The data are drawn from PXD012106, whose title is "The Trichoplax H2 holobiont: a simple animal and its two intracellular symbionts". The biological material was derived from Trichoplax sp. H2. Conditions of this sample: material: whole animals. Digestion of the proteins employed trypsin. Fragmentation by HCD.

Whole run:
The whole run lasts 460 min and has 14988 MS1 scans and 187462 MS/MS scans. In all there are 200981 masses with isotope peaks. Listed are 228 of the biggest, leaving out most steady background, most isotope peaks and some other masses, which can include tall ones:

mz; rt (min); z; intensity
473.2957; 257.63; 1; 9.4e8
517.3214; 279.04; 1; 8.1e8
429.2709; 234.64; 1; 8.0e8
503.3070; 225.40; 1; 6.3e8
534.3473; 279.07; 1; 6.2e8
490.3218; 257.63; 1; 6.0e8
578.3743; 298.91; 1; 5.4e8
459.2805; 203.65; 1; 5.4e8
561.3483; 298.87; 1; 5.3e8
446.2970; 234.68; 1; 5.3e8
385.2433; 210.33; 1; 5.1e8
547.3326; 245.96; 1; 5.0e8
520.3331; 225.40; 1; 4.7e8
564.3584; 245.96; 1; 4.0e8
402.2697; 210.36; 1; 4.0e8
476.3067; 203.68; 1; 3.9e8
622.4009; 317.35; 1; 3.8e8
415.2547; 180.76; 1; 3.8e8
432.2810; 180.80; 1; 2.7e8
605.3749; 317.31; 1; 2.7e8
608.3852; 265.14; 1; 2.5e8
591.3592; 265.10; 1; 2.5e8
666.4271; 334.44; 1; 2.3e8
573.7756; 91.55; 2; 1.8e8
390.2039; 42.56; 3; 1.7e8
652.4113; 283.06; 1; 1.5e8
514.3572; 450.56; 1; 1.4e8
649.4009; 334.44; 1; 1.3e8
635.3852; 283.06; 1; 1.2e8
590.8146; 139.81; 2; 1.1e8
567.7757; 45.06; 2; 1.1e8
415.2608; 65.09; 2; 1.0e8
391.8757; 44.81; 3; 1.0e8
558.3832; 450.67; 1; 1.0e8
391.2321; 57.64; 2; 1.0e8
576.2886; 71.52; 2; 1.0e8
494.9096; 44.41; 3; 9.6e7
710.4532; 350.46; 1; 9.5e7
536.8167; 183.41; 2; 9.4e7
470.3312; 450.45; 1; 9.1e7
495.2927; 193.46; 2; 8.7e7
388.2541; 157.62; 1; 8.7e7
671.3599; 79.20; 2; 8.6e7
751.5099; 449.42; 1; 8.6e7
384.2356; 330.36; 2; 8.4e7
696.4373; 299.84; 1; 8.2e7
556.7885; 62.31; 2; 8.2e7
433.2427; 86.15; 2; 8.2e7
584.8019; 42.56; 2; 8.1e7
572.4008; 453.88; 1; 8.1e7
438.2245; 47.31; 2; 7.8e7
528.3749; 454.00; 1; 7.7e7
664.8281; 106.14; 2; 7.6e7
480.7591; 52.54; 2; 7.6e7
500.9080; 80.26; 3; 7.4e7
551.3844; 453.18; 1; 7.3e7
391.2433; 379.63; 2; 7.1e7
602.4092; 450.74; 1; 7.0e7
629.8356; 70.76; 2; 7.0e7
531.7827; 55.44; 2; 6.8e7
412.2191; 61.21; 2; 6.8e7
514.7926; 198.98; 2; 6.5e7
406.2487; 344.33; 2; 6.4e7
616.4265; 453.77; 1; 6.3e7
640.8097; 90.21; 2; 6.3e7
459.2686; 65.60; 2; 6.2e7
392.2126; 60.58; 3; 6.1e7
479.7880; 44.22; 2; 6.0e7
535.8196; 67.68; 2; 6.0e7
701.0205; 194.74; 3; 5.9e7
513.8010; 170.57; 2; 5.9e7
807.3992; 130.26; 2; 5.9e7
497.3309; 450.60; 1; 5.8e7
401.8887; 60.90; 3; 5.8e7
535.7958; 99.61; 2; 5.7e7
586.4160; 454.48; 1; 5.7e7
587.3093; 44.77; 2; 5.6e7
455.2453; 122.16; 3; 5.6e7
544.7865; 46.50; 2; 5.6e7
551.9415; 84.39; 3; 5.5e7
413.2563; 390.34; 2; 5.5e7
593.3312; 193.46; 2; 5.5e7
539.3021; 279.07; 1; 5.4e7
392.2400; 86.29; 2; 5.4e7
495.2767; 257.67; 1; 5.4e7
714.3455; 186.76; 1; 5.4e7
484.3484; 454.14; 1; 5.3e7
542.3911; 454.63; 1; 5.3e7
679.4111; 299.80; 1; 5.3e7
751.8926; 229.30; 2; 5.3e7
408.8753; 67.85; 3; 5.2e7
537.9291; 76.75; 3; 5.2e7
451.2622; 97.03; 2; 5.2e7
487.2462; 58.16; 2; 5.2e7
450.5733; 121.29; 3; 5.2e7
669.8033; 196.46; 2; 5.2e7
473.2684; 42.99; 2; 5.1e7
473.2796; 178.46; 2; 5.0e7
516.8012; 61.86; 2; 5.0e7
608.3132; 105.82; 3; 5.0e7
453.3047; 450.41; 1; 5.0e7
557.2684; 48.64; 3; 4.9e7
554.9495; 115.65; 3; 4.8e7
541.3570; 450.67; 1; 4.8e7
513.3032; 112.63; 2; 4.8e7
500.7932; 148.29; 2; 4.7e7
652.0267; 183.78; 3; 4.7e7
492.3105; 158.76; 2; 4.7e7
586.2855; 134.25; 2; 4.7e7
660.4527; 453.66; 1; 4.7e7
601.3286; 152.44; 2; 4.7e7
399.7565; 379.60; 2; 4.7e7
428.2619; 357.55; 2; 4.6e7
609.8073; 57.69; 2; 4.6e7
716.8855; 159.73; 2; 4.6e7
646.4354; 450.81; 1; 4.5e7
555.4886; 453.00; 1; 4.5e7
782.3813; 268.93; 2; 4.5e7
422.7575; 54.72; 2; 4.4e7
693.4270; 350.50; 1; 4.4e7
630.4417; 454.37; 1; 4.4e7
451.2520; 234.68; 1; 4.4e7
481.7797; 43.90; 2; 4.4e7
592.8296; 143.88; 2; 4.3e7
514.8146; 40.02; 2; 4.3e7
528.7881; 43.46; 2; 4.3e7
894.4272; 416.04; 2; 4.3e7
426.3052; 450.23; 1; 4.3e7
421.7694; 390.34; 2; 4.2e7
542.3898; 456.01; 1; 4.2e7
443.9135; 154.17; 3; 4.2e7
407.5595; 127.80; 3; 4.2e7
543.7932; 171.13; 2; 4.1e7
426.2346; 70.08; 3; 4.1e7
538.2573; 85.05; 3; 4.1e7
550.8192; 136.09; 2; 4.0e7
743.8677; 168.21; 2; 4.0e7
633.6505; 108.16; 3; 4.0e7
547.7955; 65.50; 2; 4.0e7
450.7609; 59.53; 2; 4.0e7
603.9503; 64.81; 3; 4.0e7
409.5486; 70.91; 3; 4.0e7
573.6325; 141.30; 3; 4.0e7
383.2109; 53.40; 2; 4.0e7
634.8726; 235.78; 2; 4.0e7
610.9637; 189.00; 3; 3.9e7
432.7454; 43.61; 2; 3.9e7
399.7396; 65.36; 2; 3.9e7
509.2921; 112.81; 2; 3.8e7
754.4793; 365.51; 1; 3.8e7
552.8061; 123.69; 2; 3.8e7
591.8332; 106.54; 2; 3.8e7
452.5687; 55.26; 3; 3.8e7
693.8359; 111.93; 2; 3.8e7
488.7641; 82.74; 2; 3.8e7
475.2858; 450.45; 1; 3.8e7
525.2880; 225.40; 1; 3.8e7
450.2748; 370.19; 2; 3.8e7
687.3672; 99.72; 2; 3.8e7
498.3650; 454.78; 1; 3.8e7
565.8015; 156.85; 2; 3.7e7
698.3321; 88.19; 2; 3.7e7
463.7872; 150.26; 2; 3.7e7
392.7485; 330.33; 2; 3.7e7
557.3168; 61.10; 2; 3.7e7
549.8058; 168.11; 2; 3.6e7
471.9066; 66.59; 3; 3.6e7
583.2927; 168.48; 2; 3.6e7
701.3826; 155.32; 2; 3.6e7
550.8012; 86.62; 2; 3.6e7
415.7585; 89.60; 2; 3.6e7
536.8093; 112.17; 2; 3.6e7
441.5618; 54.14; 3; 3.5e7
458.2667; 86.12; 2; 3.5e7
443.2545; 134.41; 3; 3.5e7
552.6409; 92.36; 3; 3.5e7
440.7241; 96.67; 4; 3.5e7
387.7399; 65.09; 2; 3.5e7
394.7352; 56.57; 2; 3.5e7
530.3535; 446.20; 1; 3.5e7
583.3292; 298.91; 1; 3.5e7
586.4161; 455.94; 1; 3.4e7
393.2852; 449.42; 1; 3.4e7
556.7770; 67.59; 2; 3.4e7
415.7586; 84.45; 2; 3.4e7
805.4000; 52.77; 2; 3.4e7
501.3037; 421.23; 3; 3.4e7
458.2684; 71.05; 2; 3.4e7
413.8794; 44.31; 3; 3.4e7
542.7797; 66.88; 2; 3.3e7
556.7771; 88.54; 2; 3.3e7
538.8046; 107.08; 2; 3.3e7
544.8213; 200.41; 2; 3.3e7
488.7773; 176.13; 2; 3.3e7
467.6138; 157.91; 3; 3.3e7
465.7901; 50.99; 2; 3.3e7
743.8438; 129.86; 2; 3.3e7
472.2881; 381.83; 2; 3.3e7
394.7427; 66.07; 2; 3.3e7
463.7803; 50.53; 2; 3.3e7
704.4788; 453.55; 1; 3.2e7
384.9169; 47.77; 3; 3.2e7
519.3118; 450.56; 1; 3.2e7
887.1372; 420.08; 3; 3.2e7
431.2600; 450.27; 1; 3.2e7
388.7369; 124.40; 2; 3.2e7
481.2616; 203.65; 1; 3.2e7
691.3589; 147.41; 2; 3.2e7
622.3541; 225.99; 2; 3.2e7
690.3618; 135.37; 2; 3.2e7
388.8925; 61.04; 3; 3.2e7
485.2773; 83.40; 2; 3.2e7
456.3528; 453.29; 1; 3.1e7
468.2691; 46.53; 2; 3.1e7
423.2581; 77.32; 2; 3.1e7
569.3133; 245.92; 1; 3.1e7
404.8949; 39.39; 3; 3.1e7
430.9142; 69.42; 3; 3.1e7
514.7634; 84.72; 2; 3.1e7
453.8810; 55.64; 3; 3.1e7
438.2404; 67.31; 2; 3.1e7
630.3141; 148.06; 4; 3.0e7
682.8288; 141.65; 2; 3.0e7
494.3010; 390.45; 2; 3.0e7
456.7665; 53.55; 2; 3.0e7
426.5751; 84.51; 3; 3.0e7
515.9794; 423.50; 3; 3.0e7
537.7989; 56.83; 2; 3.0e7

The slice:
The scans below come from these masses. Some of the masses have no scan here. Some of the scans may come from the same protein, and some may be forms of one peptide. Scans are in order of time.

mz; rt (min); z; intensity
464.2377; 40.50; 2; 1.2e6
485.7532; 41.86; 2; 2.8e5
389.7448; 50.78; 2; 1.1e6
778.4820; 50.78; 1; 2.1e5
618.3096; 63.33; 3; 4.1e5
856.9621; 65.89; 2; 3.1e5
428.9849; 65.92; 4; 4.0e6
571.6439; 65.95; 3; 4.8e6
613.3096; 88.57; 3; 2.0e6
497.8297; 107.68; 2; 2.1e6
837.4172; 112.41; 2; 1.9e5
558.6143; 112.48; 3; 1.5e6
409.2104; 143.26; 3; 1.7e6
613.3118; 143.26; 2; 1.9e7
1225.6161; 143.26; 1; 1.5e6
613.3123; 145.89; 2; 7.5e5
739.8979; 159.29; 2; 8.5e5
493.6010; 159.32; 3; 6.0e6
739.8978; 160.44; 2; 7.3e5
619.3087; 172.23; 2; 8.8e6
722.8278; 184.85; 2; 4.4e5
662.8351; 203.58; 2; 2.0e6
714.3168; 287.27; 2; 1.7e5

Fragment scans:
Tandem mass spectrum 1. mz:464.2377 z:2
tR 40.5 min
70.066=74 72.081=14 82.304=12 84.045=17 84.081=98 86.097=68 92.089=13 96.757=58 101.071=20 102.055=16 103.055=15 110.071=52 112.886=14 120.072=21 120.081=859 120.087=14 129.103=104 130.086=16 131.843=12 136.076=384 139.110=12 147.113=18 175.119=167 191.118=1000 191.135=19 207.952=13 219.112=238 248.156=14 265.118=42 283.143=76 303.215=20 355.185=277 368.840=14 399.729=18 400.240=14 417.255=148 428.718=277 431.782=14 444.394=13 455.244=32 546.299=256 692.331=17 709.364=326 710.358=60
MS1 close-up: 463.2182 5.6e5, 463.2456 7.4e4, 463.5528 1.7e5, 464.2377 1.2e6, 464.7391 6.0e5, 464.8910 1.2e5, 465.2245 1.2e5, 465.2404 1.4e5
Candidate: AFYENKR 99%
Source protein: Large ribosomal subunit protein uL13 (TRIADDRAFT_36021, B3RYA7, Trichoplax adhaerens)
Fragment assignments: 191.118 is a2, 120.081 is imm F, 136.076 is imm Y, 709.364 is y5, 355.185 is y5^2, 428.718 is y6^2, 546.299 is y4, 219.112 is b2, 175.119 is y1, 417.255 is y3, 84.081 is imm K-NH3, 303.215 is y2, 692.331 is y5-NH3, 84.045 is imm E-H2O, 102.055 is imm E

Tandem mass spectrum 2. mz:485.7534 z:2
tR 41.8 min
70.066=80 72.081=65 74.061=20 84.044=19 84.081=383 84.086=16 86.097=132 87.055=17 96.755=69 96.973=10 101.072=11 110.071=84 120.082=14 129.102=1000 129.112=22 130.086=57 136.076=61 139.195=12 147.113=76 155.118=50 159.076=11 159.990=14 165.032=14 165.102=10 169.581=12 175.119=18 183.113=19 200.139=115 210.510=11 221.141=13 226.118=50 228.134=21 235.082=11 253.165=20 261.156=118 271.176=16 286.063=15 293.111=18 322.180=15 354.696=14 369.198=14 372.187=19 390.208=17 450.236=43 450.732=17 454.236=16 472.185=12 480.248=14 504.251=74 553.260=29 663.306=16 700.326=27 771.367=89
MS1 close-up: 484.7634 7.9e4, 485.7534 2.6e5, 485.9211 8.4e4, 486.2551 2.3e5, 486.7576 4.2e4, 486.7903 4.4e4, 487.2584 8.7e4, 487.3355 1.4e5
Candidate: AKAFYENK 99%
Source protein: Large ribosomal subunit protein uL13 (TRIADDRAFT_36021, B3RYA7, Trichoplax adhaerens)
Fragment assignments: 129.102 is y1-H2O, 84.081 is imm K-NH3, 261.156 is y2, 200.139 is b2, 771.367 is y6, 147.113 is y1, 136.076 is imm Y, 130.086 is y1-NH3, 450.236 is y7^2, 553.260 is y4, 700.326 is y5, 253.165 is b3-H2O, 183.113 is b2-NH3, 84.044 is imm E-H2O, 372.187 is y3-H2O, 87.055 is imm N, 271.176 is b3, 120.082 is imm F

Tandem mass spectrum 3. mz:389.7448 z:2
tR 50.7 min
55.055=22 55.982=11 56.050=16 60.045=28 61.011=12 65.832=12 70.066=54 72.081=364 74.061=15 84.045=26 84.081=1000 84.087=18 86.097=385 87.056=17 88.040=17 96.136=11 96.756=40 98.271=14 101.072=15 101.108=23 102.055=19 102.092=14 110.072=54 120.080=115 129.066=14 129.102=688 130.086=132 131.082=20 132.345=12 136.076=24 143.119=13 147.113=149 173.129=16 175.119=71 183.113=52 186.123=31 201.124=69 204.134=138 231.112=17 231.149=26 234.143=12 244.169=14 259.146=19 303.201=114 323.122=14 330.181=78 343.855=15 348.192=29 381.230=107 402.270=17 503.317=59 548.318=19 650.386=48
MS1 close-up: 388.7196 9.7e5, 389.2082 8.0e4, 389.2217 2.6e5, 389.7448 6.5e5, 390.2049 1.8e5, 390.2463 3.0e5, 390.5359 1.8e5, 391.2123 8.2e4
Candidate: KFTVVGK 99%
Source protein: Large ribosomal subunit protein uL13 (TRIADDRAFT_36021, B3RYA7, Trichoplax adhaerens)
Fragment assignments: 84.081 is imm K-NH3, 129.102 is y1-H2O, 72.081 is imm V, 147.113 is y1, 204.134 is y2, 130.086 is y1-NH3, 120.080 is imm F, 303.201 is y3, 381.230 is parent-NH3^2, 330.181 is internal FTV-H2O, 503.317 is y5, 650.386 is y6, 186.123 is y2-H2O, 348.192 is internal FTV, 101.108 is a1, 259.146 is b2-NH3, 402.270 is y4, 74.061 is imm T

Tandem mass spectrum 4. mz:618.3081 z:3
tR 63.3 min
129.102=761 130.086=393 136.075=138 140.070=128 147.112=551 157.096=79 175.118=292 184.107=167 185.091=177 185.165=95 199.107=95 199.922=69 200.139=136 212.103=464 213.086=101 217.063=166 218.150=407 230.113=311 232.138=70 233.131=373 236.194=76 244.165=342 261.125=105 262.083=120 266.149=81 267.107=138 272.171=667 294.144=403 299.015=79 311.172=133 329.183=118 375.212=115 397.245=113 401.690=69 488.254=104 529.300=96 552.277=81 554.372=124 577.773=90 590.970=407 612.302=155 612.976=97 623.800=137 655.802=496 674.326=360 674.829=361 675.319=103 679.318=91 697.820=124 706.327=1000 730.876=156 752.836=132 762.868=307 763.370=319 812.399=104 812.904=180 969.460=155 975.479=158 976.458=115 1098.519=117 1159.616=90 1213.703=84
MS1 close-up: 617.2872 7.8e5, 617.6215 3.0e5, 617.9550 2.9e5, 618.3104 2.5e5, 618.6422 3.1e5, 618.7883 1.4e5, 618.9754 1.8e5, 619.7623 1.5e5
Candidate: QTVITGSSSDRDQM[Oxidation]LAK 90%
Source protein: Death domain-containing protein (TRIADDRAFT_24276, B3RVS2, Trichoplax adhaerens)
Fragment assignments: 706.327 is y13^2, 129.102 is y1-H2O, 147.112 is y1, 655.802 is y12^2, 212.103 is b2-H2O, 218.150 is y2, 130.086 is y1-NH3, 674.829 is y13-CH4SO^2+i, 674.326 is y13-CH4SO^2, 763.370 is y14^2+i, 230.113 is b2, 762.868 is y14^2, 812.904 is y15^2+i, 612.302 is parent-H2O^3, 623.800 is y12-CH4SO^2, 200.139 is y2-H2O, 311.172 is b3-H2O, 752.836 is b14-H2O^2, 697.820 is y13-NH3^2, 329.183 is b3, 976.458 is b10, 812.399 is y15^2, 213.086 is b2-NH3, 679.318 is b13-H2O^2

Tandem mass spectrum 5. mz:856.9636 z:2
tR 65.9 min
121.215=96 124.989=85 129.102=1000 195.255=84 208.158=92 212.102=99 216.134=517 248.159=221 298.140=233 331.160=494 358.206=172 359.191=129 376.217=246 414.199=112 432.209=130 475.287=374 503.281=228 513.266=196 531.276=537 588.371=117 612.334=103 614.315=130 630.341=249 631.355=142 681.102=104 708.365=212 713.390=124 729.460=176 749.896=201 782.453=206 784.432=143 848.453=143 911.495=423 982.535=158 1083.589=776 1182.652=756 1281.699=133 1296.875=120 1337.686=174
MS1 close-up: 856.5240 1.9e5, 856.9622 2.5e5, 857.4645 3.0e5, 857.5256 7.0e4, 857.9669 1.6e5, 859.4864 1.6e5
Candidate: SKDTVVTAEGHIVQTK 99%
Source protein: Death domain-containing protein (TRIADDRAFT_24276, B3RVS2, Trichoplax adhaerens)
Fragment assignments: 129.102 is y1-H2O, 1083.589 is y10, 1182.652 is y11, 531.276 is b5, 216.134 is b2, 331.160 is b3, 911.495 is y8, 475.287 is y4, 630.341 is b6, 376.217 is y3, 503.281 is a5, 248.159 is y2, 782.453 is y7, 513.266 is b5-H2O, 1337.686 is b13, 358.206 is y3-H2O, 982.535 is y9, 784.432 is b8-H2O, 848.453 is parent-NH3^2, 1281.699 is y12, 432.209 is b4, 359.191 is y3-NH3, 713.390 is b7-H2O, 588.371 is y5, 414.199 is b4-H2O, 612.334 is b6-H2O

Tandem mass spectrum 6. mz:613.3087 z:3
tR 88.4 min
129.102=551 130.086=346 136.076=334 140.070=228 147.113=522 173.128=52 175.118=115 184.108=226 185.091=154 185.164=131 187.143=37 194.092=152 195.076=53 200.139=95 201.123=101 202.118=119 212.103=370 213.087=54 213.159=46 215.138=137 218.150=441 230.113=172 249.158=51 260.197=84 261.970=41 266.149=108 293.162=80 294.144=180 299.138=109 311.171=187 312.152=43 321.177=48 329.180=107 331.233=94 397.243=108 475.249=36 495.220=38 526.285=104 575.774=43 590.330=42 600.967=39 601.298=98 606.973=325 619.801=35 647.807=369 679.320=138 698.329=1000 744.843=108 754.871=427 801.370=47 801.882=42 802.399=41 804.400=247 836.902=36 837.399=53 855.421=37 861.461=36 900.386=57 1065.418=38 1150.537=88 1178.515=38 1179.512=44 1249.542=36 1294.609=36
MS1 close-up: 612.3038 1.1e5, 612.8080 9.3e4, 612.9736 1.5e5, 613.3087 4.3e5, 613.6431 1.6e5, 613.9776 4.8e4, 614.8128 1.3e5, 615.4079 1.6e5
Candidate: QTVITGSSSDRDQMLAK picked at isotope +1 99%
Source protein: Death domain-containing protein (TRIADDRAFT_24276, B3RVS2, Trichoplax adhaerens)
Fragment assignments: 698.329 is y13^2, 129.102 is y1-H2O, 147.113 is y1, 218.150 is y2, 754.871 is y14^2, 212.103 is b2-H2O, 647.807 is y12^2, 130.086 is y1-NH3, 606.973 is parent-H2O^3, 804.400 is y15^2, 311.171 is b3-H2O, 230.113 is b2, 679.320 is b13-H2O^2, 215.138 is internal IT, 185.164 is internal VI-CO, 202.118 is a2, 744.843 is b14-H2O^2, 329.180 is b3, 526.285 is b5-NH3, 201.123 is y2-NH3, 200.139 is y2-H2O, 331.233 is y3, 1150.537 is y10, 213.087 is b2-NH3, 837.399 is b16-NH3^2, 801.370 is b15-H2O^2, 213.159 is internal VI, 575.774 is y10^2, 312.152 is b3-NH3, 801.882 is b15-NH3^2, 590.330 is y5, 187.143 is internal IT-CO, 861.461 is y7, 1294.609 is y12, 836.902 is b16-H2O^2

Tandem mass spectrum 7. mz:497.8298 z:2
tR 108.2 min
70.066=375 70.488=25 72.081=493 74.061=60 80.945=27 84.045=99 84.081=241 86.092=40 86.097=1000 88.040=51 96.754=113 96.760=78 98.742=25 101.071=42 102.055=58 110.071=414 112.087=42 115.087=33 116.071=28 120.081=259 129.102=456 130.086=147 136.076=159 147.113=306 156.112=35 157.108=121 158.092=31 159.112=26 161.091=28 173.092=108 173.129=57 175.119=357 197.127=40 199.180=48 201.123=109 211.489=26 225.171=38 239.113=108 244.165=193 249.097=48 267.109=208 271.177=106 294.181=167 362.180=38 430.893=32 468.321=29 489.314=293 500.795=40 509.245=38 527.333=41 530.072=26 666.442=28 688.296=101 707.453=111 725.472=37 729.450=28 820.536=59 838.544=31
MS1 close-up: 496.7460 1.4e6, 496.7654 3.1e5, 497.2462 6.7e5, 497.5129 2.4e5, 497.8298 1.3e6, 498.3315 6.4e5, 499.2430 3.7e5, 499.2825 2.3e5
Candidate: RLVVPAALR 98%
Source protein: Large ribosomal subunit protein uL13 (TRIADDRAFT_36021, B3RYA7, Trichoplax adhaerens)
Fragment assignments: 86.097 is imm L/I, 72.081 is imm V, 70.066 is imm P, 175.119 is y1, 489.314 is parent-NH3^2, 157.108 is y1-H2O, 707.453 is b7, 271.177 is y2-NH3, 820.536 is b8, 112.087 is imm R-NH3, 527.333 is y5, 197.127 is internal VP, 725.472 is y7, 838.544 is y8, 158.092 is y1-NH3, 468.321 is b4

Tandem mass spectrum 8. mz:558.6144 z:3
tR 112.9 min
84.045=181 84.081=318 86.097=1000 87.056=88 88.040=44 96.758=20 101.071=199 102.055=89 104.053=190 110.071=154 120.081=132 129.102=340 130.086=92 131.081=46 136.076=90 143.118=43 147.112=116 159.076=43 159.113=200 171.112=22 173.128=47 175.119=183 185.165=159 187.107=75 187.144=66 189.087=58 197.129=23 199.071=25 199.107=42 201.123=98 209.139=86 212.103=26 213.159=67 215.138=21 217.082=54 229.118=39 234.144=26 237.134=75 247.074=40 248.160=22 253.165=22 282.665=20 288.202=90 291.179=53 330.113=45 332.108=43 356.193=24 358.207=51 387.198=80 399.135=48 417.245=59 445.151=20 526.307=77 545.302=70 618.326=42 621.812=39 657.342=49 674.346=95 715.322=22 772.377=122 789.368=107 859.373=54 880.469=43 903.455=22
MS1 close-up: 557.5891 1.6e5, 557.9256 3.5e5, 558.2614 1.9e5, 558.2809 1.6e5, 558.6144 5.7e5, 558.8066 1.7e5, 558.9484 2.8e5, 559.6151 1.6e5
Candidate: LRQQMDLDEQELR 99%
Source protein: Death domain-containing protein (TRIADDRAFT_24276, B3RVS2, Trichoplax adhaerens)
Fragment assignments: 86.097 is imm L/I, 101.071 is imm Q, 104.053 is imm M, 175.119 is y1, 84.045 is imm E-H2O, 772.377 is b6, 789.368 is y6, 674.346 is y5, 288.202 is y2, 102.055 is imm E, 526.307 is b4, 545.302 is y4, 417.245 is y3, 657.342 is b5, 88.040 is imm D, 253.165 is b2-NH3

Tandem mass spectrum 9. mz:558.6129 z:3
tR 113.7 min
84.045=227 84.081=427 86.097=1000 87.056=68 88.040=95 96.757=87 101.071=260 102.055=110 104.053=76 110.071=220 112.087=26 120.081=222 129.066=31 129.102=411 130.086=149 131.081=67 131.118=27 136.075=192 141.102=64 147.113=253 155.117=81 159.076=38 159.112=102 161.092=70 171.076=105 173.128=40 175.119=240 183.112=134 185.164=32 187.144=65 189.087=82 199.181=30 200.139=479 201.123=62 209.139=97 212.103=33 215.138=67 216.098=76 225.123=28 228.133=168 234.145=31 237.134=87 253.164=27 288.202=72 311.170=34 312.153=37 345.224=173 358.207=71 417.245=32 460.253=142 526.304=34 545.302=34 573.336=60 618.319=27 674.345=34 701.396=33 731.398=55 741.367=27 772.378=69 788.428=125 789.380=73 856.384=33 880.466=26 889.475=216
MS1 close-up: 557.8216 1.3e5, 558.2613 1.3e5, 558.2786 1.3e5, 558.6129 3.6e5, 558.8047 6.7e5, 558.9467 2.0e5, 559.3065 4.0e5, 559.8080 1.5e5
The same precursor as scan 8. The peaks in common include that scan's b4, b6, y1, y2, y3, y4, y5 and y6.
Candidate: LRQQMDLDEQELR 99%
Source protein: Death domain-containing protein (TRIADDRAFT_24276, B3RVS2, Trichoplax adhaerens)
Fragment assignments: 86.097 is imm L/I, 101.071 is imm Q, 175.119 is y1, 84.045 is imm E-H2O, 102.055 is imm E, 88.040 is imm D, 104.053 is imm M, 789.380 is y6, 288.202 is y2, 772.378 is b6, 545.302 is y4, 526.304 is b4, 674.345 is y5, 417.245 is y3, 253.164 is b2-NH3, 741.367 is b12-H2O^2, 112.087 is imm R-NH3

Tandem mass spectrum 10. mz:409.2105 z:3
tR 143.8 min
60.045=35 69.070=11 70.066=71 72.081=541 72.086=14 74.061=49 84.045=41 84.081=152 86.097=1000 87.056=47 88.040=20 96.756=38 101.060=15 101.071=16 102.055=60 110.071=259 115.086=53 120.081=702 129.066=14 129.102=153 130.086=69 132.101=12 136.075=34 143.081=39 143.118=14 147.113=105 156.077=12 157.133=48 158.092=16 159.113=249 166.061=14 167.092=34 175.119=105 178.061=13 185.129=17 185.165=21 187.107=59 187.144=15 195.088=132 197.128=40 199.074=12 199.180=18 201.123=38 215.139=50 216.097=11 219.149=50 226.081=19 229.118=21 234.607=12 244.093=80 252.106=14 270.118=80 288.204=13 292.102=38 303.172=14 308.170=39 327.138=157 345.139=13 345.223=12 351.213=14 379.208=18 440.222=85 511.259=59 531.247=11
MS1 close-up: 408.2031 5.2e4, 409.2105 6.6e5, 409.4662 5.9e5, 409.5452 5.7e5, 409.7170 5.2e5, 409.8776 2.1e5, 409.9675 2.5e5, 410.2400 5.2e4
Candidate: SVNETLAALGHN 98%
Source protein: Large ribosomal subunit protein uL13 (TRIADDRAFT_36021, B3RYA7, Trichoplax adhaerens)
Fragment assignments: 86.097 is imm L/I, 72.081 is imm V, 110.071 is imm H, 159.113 is a2, 327.138 is y3, 195.088 is internal GH, 440.222 is y4, 270.118 is y2, 244.093 is internal NE, 102.055 is imm E, 187.107 is b2, 511.259 is y5, 115.086 is internal AA-CO, 215.139 is internal TL, 74.061 is imm T, 157.133 is internal LA-CO, 87.056 is imm N, 84.045 is imm E-H2O, 197.128 is internal TL-H2O, 308.170 is internal LGH, 143.081 is internal AA, 60.045 is a1, 167.092 is internal GH-CO, 226.081 is internal NE-H2O, 379.208 is internal ALGH, 185.129 is internal LA, 187.144 is internal TL-CO, 252.106 is y2-H2O, 345.139 is internal NET, 216.097 is internal NE-CO

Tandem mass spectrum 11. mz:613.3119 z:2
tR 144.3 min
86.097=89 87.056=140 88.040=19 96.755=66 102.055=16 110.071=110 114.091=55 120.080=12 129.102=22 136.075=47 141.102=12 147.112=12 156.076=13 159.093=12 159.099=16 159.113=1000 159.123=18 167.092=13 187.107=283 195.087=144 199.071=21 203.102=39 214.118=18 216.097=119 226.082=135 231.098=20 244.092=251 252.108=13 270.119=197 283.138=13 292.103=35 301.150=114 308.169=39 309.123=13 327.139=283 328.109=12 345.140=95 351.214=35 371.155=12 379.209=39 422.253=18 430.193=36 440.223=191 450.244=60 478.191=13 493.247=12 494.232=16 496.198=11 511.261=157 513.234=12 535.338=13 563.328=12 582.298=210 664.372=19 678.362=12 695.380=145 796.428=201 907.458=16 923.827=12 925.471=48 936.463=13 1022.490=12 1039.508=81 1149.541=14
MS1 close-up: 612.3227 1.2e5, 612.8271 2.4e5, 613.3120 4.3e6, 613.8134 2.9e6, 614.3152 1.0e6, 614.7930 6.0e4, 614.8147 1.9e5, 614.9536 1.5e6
The same neutral mass as scan 10, at another charge. Recurring here: that scan's b2, y2, y3, y4 and y5.
Candidate: SVNETLAALGHN 99%
Source protein: Large ribosomal subunit protein uL13 (TRIADDRAFT_36021, B3RYA7, Trichoplax adhaerens)
Fragment assignments: 159.113 is a2, 187.107 is b2, 327.139 is y3, 244.092 is internal NE, 582.298 is y6, 796.428 is y8, 270.119 is y2, 440.223 is y4, 511.261 is y5, 695.380 is y7, 195.087 is internal GH, 87.056 is imm N, 226.082 is internal NE-H2O, 216.097 is internal NE-CO, 301.150 is b3, 110.071 is imm H, 345.140 is internal NET, 86.097 is imm L/I, 1039.508 is y10, 925.471 is y9, 308.169 is internal LGH, 379.209 is internal ALGH, 203.102 is internal ET-CO, 430.193 is b4, 231.098 is internal ET, 214.118 is internal VN, 494.232 is y5-NH3, 907.458 is y9-H2O, 102.055 is imm E, 167.092 is internal GH-CO, 283.138 is b3-H2O, 252.108 is y2-H2O, 513.234 is b5-H2O, 678.362 is y7-NH3, 1022.490 is y10-NH3

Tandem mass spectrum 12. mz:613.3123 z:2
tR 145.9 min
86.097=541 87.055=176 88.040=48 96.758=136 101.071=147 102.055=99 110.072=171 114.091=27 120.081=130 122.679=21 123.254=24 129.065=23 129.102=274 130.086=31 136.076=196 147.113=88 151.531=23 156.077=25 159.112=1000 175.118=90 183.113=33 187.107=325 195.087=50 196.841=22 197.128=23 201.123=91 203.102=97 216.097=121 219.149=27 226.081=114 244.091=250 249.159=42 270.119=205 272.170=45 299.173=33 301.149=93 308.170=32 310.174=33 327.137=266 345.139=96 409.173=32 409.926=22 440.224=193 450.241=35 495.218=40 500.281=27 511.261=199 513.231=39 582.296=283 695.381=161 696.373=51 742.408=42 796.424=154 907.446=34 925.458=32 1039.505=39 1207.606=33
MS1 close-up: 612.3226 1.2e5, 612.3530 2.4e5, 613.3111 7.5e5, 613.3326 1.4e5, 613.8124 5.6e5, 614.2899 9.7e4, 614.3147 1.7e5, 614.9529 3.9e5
The same neutral mass as scan 10, in a different charge state, but 2 min later. Shared peaks include scan 10's b2, y2, y3, y4 and y5.
Candidate: SVNETLAALGHN 99%
Source protein: Large ribosomal subunit protein uL13 (TRIADDRAFT_36021, B3RYA7, Trichoplax adhaerens)
Fragment assignments: 159.112 is a2, 86.097 is imm L/I, 187.107 is b2, 582.296 is y6, 327.137 is y3, 244.091 is internal NE, 270.119 is y2, 511.261 is y5, 440.224 is y4, 87.055 is imm N, 110.072 is imm H, 695.381 is y7, 796.424 is y8, 216.097 is internal NE-CO, 226.081 is internal NE-H2O, 102.055 is imm E, 345.139 is internal NET, 301.149 is b3, 195.087 is internal GH, 513.231 is b5-H2O, 1039.505 is y10, 907.446 is y9-H2O, 925.458 is y9, 308.170 is internal LGH

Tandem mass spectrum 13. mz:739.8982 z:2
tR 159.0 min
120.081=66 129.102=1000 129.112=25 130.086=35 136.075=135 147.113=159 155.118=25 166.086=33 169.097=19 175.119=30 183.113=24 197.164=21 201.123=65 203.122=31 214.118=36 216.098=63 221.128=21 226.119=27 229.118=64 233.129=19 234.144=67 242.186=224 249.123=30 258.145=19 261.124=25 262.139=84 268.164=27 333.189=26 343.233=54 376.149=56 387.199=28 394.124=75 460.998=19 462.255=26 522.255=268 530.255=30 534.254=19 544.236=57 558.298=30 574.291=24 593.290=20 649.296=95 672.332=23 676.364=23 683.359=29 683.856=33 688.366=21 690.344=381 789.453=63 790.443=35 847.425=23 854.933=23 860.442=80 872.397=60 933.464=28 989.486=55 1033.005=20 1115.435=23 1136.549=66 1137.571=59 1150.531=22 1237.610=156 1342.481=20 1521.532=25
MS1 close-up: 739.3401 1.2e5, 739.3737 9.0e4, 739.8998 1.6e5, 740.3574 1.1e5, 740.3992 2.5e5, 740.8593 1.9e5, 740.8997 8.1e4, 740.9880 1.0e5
Candidate: LKTFEGIPAPYDK 99%
Source protein: Large ribosomal subunit protein uL13 (TRIADDRAFT_36021, B3RYA7, Trichoplax adhaerens)
Fragment assignments: 129.102 is y1-H2O, 690.344 is y6, 522.255 is y4, 242.186 is b2, 147.113 is y1, 1237.610 is y11, 136.075 is imm Y, 262.139 is y2, 860.442 is y8, 120.081 is imm F, 1136.549 is y10, 789.453 is b7, 544.236 is internal PAPYD, 376.149 is internal PYD, 989.486 is y9, 343.233 is b3, 130.086 is y1-NH3, 683.856 is y12^2+i, 249.123 is internal TF, 683.359 is y12^2, 268.164 is internal GIP, 261.124 is internal PY, 672.332 is y6-H2O, 676.364 is b6, 221.128 is internal TF-CO, 593.290 is y5, 233.129 is internal PY-CO, 169.097 is internal PA

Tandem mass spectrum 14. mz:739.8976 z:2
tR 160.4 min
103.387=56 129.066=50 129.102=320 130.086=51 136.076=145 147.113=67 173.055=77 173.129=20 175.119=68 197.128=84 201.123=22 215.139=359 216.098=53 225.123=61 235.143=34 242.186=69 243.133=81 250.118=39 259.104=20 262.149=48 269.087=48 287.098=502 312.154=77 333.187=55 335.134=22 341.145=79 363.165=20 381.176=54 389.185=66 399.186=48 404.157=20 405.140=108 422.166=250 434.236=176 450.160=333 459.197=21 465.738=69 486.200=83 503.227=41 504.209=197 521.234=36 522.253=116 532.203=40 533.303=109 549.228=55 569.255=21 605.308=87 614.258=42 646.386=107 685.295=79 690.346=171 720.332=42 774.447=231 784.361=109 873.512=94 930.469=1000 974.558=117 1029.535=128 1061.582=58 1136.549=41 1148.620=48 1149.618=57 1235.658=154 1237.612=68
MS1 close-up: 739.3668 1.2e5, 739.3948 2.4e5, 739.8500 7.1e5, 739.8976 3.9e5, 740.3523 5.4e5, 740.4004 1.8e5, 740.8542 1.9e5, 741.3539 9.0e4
Candidate: EISSSTVQLVTASR picked at isotope +1 90%
Source protein: I/LWEQ domain-containing protein (TRIADDRAFT_59009, B3S4A0, Trichoplax adhaerens)
Fragment assignments: 215.139 is a2, 774.447 is y7, 434.236 is y4, 1235.658 is y12, 974.558 is y9, 533.303 is y5, 646.386 is y6, 873.512 is y8, 243.133 is b2, 312.154 is b3-H2O, 175.119 is y1, 225.123 is b2-H2O, 1061.582 is y10, 1149.618 is y11+i, 333.187 is y3, 399.186 is b4-H2O, 262.149 is y2, 1148.620 is y11

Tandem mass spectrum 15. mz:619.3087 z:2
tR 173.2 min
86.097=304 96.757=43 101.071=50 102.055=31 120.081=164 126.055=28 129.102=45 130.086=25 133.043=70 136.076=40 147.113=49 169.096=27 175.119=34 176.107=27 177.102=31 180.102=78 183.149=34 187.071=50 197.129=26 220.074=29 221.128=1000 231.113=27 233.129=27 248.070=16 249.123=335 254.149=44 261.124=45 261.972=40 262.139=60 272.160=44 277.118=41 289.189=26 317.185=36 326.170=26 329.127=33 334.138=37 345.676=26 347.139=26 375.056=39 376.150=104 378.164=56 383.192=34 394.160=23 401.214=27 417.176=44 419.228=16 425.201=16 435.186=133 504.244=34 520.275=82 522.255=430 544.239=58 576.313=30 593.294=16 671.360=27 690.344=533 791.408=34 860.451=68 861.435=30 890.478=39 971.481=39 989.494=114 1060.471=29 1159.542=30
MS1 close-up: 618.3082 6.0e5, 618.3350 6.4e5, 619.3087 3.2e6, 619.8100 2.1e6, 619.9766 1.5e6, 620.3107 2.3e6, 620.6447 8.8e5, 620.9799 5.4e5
Compared with scan 13, this peptide measures about 241.18 Da lighter. Recurring here: that scan's y1, y2, y4, y5, y6, y8 and y9. Shifted by that mass: scan 13's b6 to 435.186 (b4 here).
Candidate: TFEGIPAPYDK 99%
Source protein: Large ribosomal subunit protein uL13 (TRIADDRAFT_36021, B3RYA7, Trichoplax adhaerens)
Fragment assignments: 221.128 is a2, 690.344 is y6, 522.255 is y4, 249.123 is b2, 86.097 is imm L/I, 120.081 is imm F, 435.186 is b4, 989.494 is y9, 376.150 is internal PYD, 860.451 is y8, 262.139 is y2, 544.239 is internal PAPYD, 378.164 is b3, 187.071 is internal EG, 147.113 is y1, 261.124 is internal PY, 129.102 is y1-H2O, 417.176 is b4-H2O, 277.118 is internal FE, 136.076 is imm Y, 971.481 is y9-H2O, 334.138 is internal FEG, 504.244 is y4-H2O, 102.055 is imm E, 231.113 is b2-H2O, 169.096 is internal PA, 233.129 is internal PY-CO, 345.676 is y6^2, 130.086 is y1-NH3, 425.201 is y3, 593.294 is y5

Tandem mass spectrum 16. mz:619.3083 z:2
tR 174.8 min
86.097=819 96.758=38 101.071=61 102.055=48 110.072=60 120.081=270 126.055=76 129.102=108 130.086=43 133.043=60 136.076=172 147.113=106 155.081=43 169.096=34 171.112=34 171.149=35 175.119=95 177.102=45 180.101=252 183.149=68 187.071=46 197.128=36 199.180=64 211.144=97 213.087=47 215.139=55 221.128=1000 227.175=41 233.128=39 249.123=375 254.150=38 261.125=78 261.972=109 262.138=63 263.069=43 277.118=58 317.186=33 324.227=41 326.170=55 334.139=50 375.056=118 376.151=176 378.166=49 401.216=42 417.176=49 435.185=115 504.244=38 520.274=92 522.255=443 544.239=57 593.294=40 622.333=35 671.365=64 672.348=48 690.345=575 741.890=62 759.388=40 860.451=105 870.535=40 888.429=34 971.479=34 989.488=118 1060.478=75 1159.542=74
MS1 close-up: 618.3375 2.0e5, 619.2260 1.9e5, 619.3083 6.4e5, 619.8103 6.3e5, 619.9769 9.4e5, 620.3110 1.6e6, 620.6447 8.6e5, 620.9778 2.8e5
Same precursor as scan 15, but 2 min later. Recurring here: scan 15's b4, y1, y2, y4, y5, y6, y8 and y9.
Candidate: TFEGIPAPYDK 99%
Source protein: Large ribosomal subunit protein uL13 (TRIADDRAFT_36021, B3RYA7, Trichoplax adhaerens)
Fragment assignments: 221.128 is a2, 86.097 is imm L/I, 690.345 is y6, 522.255 is y4, 249.123 is b2, 120.081 is imm F, 376.151 is internal PYD, 136.076 is imm Y, 989.488 is y9, 435.185 is b4, 129.102 is y1-H2O, 147.113 is y1, 860.451 is y8, 211.144 is internal IP, 261.125 is internal PY, 183.149 is internal IP-CO, 262.138 is y2, 277.118 is internal FE, 544.239 is internal PAPYD, 334.139 is internal FEG, 378.166 is b3, 417.176 is b4-H2O, 102.055 is imm E, 187.071 is internal EG, 130.086 is y1-NH3, 593.294 is y5, 233.128 is internal PY-CO, 504.244 is y4-H2O, 171.112 is internal GI, 971.479 is y9-H2O, 169.096 is internal PA

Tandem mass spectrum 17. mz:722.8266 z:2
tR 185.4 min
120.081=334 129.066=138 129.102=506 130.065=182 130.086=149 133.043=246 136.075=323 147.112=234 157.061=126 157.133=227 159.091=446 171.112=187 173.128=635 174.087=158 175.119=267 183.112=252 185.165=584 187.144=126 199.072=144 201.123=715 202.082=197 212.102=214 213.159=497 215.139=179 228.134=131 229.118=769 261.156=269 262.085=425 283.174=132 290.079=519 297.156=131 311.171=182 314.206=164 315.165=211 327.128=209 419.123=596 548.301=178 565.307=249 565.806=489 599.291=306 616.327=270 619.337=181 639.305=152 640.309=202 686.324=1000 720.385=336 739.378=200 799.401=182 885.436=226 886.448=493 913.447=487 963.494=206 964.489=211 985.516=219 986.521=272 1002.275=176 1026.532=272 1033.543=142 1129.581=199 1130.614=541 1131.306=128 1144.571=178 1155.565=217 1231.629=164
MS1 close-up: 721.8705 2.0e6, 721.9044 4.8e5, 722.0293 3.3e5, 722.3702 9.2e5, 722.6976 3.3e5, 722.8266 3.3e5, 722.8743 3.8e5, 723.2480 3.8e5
Candidate: C[Carbamidomethyl]EELNISGGFYR 99%
Source protein: Large ribosomal subunit protein uL13 (TRIADDRAFT_36021, B3RYA7, Trichoplax adhaerens)
Fragment assignments: 686.324 is y6, 419.123 is b3, 290.079 is b2, 913.447 is y8, 262.085 is a2, 120.081 is imm F, 136.075 is imm Y, 599.291 is y5, 1026.532 is y9, 175.119 is y1, 133.043 is a1, 1155.565 is y10, 315.165 is internal NIS, 202.082 is internal SGG, 799.401 is y7, 297.156 is internal NIS-H2O

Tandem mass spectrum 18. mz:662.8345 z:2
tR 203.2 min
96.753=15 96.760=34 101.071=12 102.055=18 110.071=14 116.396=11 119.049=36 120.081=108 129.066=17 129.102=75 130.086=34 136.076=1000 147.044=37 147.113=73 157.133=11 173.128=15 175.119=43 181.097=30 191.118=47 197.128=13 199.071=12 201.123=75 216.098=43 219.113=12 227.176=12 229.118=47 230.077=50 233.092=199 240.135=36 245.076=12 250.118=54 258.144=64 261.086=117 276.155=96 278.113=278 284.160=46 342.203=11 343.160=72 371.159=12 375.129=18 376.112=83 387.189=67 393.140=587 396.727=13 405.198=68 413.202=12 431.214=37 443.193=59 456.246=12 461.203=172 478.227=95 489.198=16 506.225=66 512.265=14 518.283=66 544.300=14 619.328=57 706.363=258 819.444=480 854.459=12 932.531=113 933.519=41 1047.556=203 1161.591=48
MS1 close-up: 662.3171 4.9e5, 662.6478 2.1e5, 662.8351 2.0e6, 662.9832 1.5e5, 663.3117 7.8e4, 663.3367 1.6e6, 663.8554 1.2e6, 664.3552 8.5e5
Candidate: YNDIISTLEEK 99%
Source protein: Large ribosomal subunit protein uL13 (TRIADDRAFT_36021, B3RYA7, Trichoplax adhaerens)
Fragment assignments: 136.076 is imm Y, 393.140 is b3, 819.444 is y7, 278.113 is b2, 706.363 is y6, 1047.556 is y9, 261.086 is b2-NH3, 932.531 is y8, 276.155 is y2, 478.227 is a4, 376.112 is b3-NH3, 201.123 is internal IS, 129.102 is y1-H2O, 147.113 is y1, 343.160 is internal NDI, 405.198 is y3, 387.189 is y3-H2O, 518.283 is y4, 506.225 is b4, 258.144 is y2-H2O, 619.328 is y5, 250.118 is a2, 230.077 is internal ND, 1161.591 is y10, 229.118 is internal DI, 431.214 is internal STLE, 130.086 is y1-NH3, 375.129 is b3-H2O, 102.055 is imm E, 489.198 is b4-NH3, 173.128 is internal IS-CO, 227.176 is internal II, 456.246 is internal NDII, 342.203 is internal DII

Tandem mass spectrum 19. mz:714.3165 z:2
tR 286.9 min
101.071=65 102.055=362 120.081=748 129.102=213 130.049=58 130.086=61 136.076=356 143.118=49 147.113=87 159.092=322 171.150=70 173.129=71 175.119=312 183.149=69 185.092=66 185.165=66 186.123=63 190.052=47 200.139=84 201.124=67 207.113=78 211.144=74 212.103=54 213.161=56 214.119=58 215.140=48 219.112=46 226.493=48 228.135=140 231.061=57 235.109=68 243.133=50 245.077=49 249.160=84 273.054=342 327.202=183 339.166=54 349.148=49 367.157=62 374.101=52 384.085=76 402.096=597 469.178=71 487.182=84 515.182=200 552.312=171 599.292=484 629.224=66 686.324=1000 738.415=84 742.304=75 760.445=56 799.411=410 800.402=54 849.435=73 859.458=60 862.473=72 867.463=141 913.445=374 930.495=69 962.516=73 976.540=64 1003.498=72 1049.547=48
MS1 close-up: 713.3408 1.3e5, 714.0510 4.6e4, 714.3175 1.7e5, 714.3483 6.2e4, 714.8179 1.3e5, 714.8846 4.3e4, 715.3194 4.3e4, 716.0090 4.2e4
Relative to scan 17, this peptide measures about 17.02 Da lighter. Recurring here: scan 17's y1, y5, y6, y7 and y8. Moved by the same mass: that scan's b2 to 273.054, b3 to 402.096.
Candidate: C[Pyro-carbamidomethyl]EELNISGGFYR 75% / anything else 25%
Source protein: Large ribosomal subunit protein uL13 (TRIADDRAFT_36021, B3RYA7, Trichoplax adhaerens), if the peptide is right
Fragment assignments: 686.324 is y6, 120.081 is imm F, 402.096 is b3, 599.292 is y5, 799.411 is y7, 913.445 is y8, 102.055 is imm E, 136.076 is imm Y, 273.054 is b2, 175.119 is y1, 515.182 is b4, 228.135 is internal LN, 487.182 is a4, 200.139 is internal LN-CO, 384.085 is b3-H2O, 742.304 is b6, 173.129 is internal IS-CO, 201.124 is internal IS, 629.224 is b5, 374.101 is a3, 243.133 is internal EL, 349.148 is internal SGGF, 215.140 is internal EL-CO

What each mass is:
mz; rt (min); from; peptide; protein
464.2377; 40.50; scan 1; AFYENKR; Large ribosomal subunit protein uL13 (B3RYA7)
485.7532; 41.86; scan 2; AKAFYENK; Large ribosomal subunit protein uL13 (B3RYA7)
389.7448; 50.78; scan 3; KFTVVGK; Large ribosomal subunit protein uL13 (B3RYA7)
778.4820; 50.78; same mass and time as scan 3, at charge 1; KFTVVGK; Large ribosomal subunit protein uL13 (B3RYA7)
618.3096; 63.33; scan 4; QTVITGSSSDRDQM[Oxidation]LAK; Death domain-containing protein (B3RVS2)
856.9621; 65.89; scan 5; SKDTVVTAEGHIVQTK; Death domain-containing protein (B3RVS2)
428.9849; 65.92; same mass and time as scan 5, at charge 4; SKDTVVTAEGHIVQTK; Death domain-containing protein (B3RVS2)
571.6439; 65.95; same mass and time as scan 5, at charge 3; SKDTVVTAEGHIVQTK; Death domain-containing protein (B3RVS2)
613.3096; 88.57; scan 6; QTVITGSSSDRDQMLAK picked at isotope +1; Death domain-containing protein (B3RVS2)
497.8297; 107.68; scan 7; RLVVPAALR; Large ribosomal subunit protein uL13 (B3RYA7)
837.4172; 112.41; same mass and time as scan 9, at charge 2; LRQQMDLDEQELR; Death domain-containing protein (B3RVS2)
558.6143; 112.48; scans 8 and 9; LRQQMDLDEQELR; Death domain-containing protein (B3RVS2)
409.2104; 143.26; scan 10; SVNETLAALGHN; Large ribosomal subunit protein uL13 (B3RYA7)
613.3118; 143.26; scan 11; SVNETLAALGHN; Large ribosomal subunit protein uL13 (B3RYA7)
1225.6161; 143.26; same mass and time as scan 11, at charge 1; SVNETLAALGHN; Large ribosomal subunit protein uL13 (B3RYA7)
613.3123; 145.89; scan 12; SVNETLAALGHN; Large ribosomal subunit protein uL13 (B3RYA7)
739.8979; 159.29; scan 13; LKTFEGIPAPYDK; Large ribosomal subunit protein uL13 (B3RYA7)
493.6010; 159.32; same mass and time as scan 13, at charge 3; LKTFEGIPAPYDK; Large ribosomal subunit protein uL13 (B3RYA7)
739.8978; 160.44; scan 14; EISSSTVQLVTASR picked at isotope +1; I/LWEQ domain-containing protein (B3S4A0)
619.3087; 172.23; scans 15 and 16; TFEGIPAPYDK; Large ribosomal subunit protein uL13 (B3RYA7)
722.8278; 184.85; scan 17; C[Carbamidomethyl]EELNISGGFYR; Large ribosomal subunit protein uL13 (B3RYA7)
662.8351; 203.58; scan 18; YNDIISTLEEK; Large ribosomal subunit protein uL13 (B3RYA7)
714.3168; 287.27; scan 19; C[Pyro-carbamidomethyl]EELNISGGFYR (uncertain); Large ribosomal subunit protein uL13 (B3RYA7), if the peptide is right

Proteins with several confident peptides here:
- Scans 1, 2, 3, 7, 10, 11, 12, 13, 15, 16, 17 and 18: 9 peptides of Large ribosomal subunit protein uL13 (TRIADDRAFT_36021, B3RYA7, Trichoplax adhaerens). These scans cover residues 38-49, 102-114, 117-125, 134-140, 149-159, 164-172 and 191-202 of its 202 residues. Scan 19 may belong here too.
- Scans 4, 5, 6, 8 and 9: 3 peptides of Death domain-containing protein (TRIADDRAFT_24276, B3RVS2, Trichoplax adhaerens). These scans cover residues 636-681 of its 733 residues.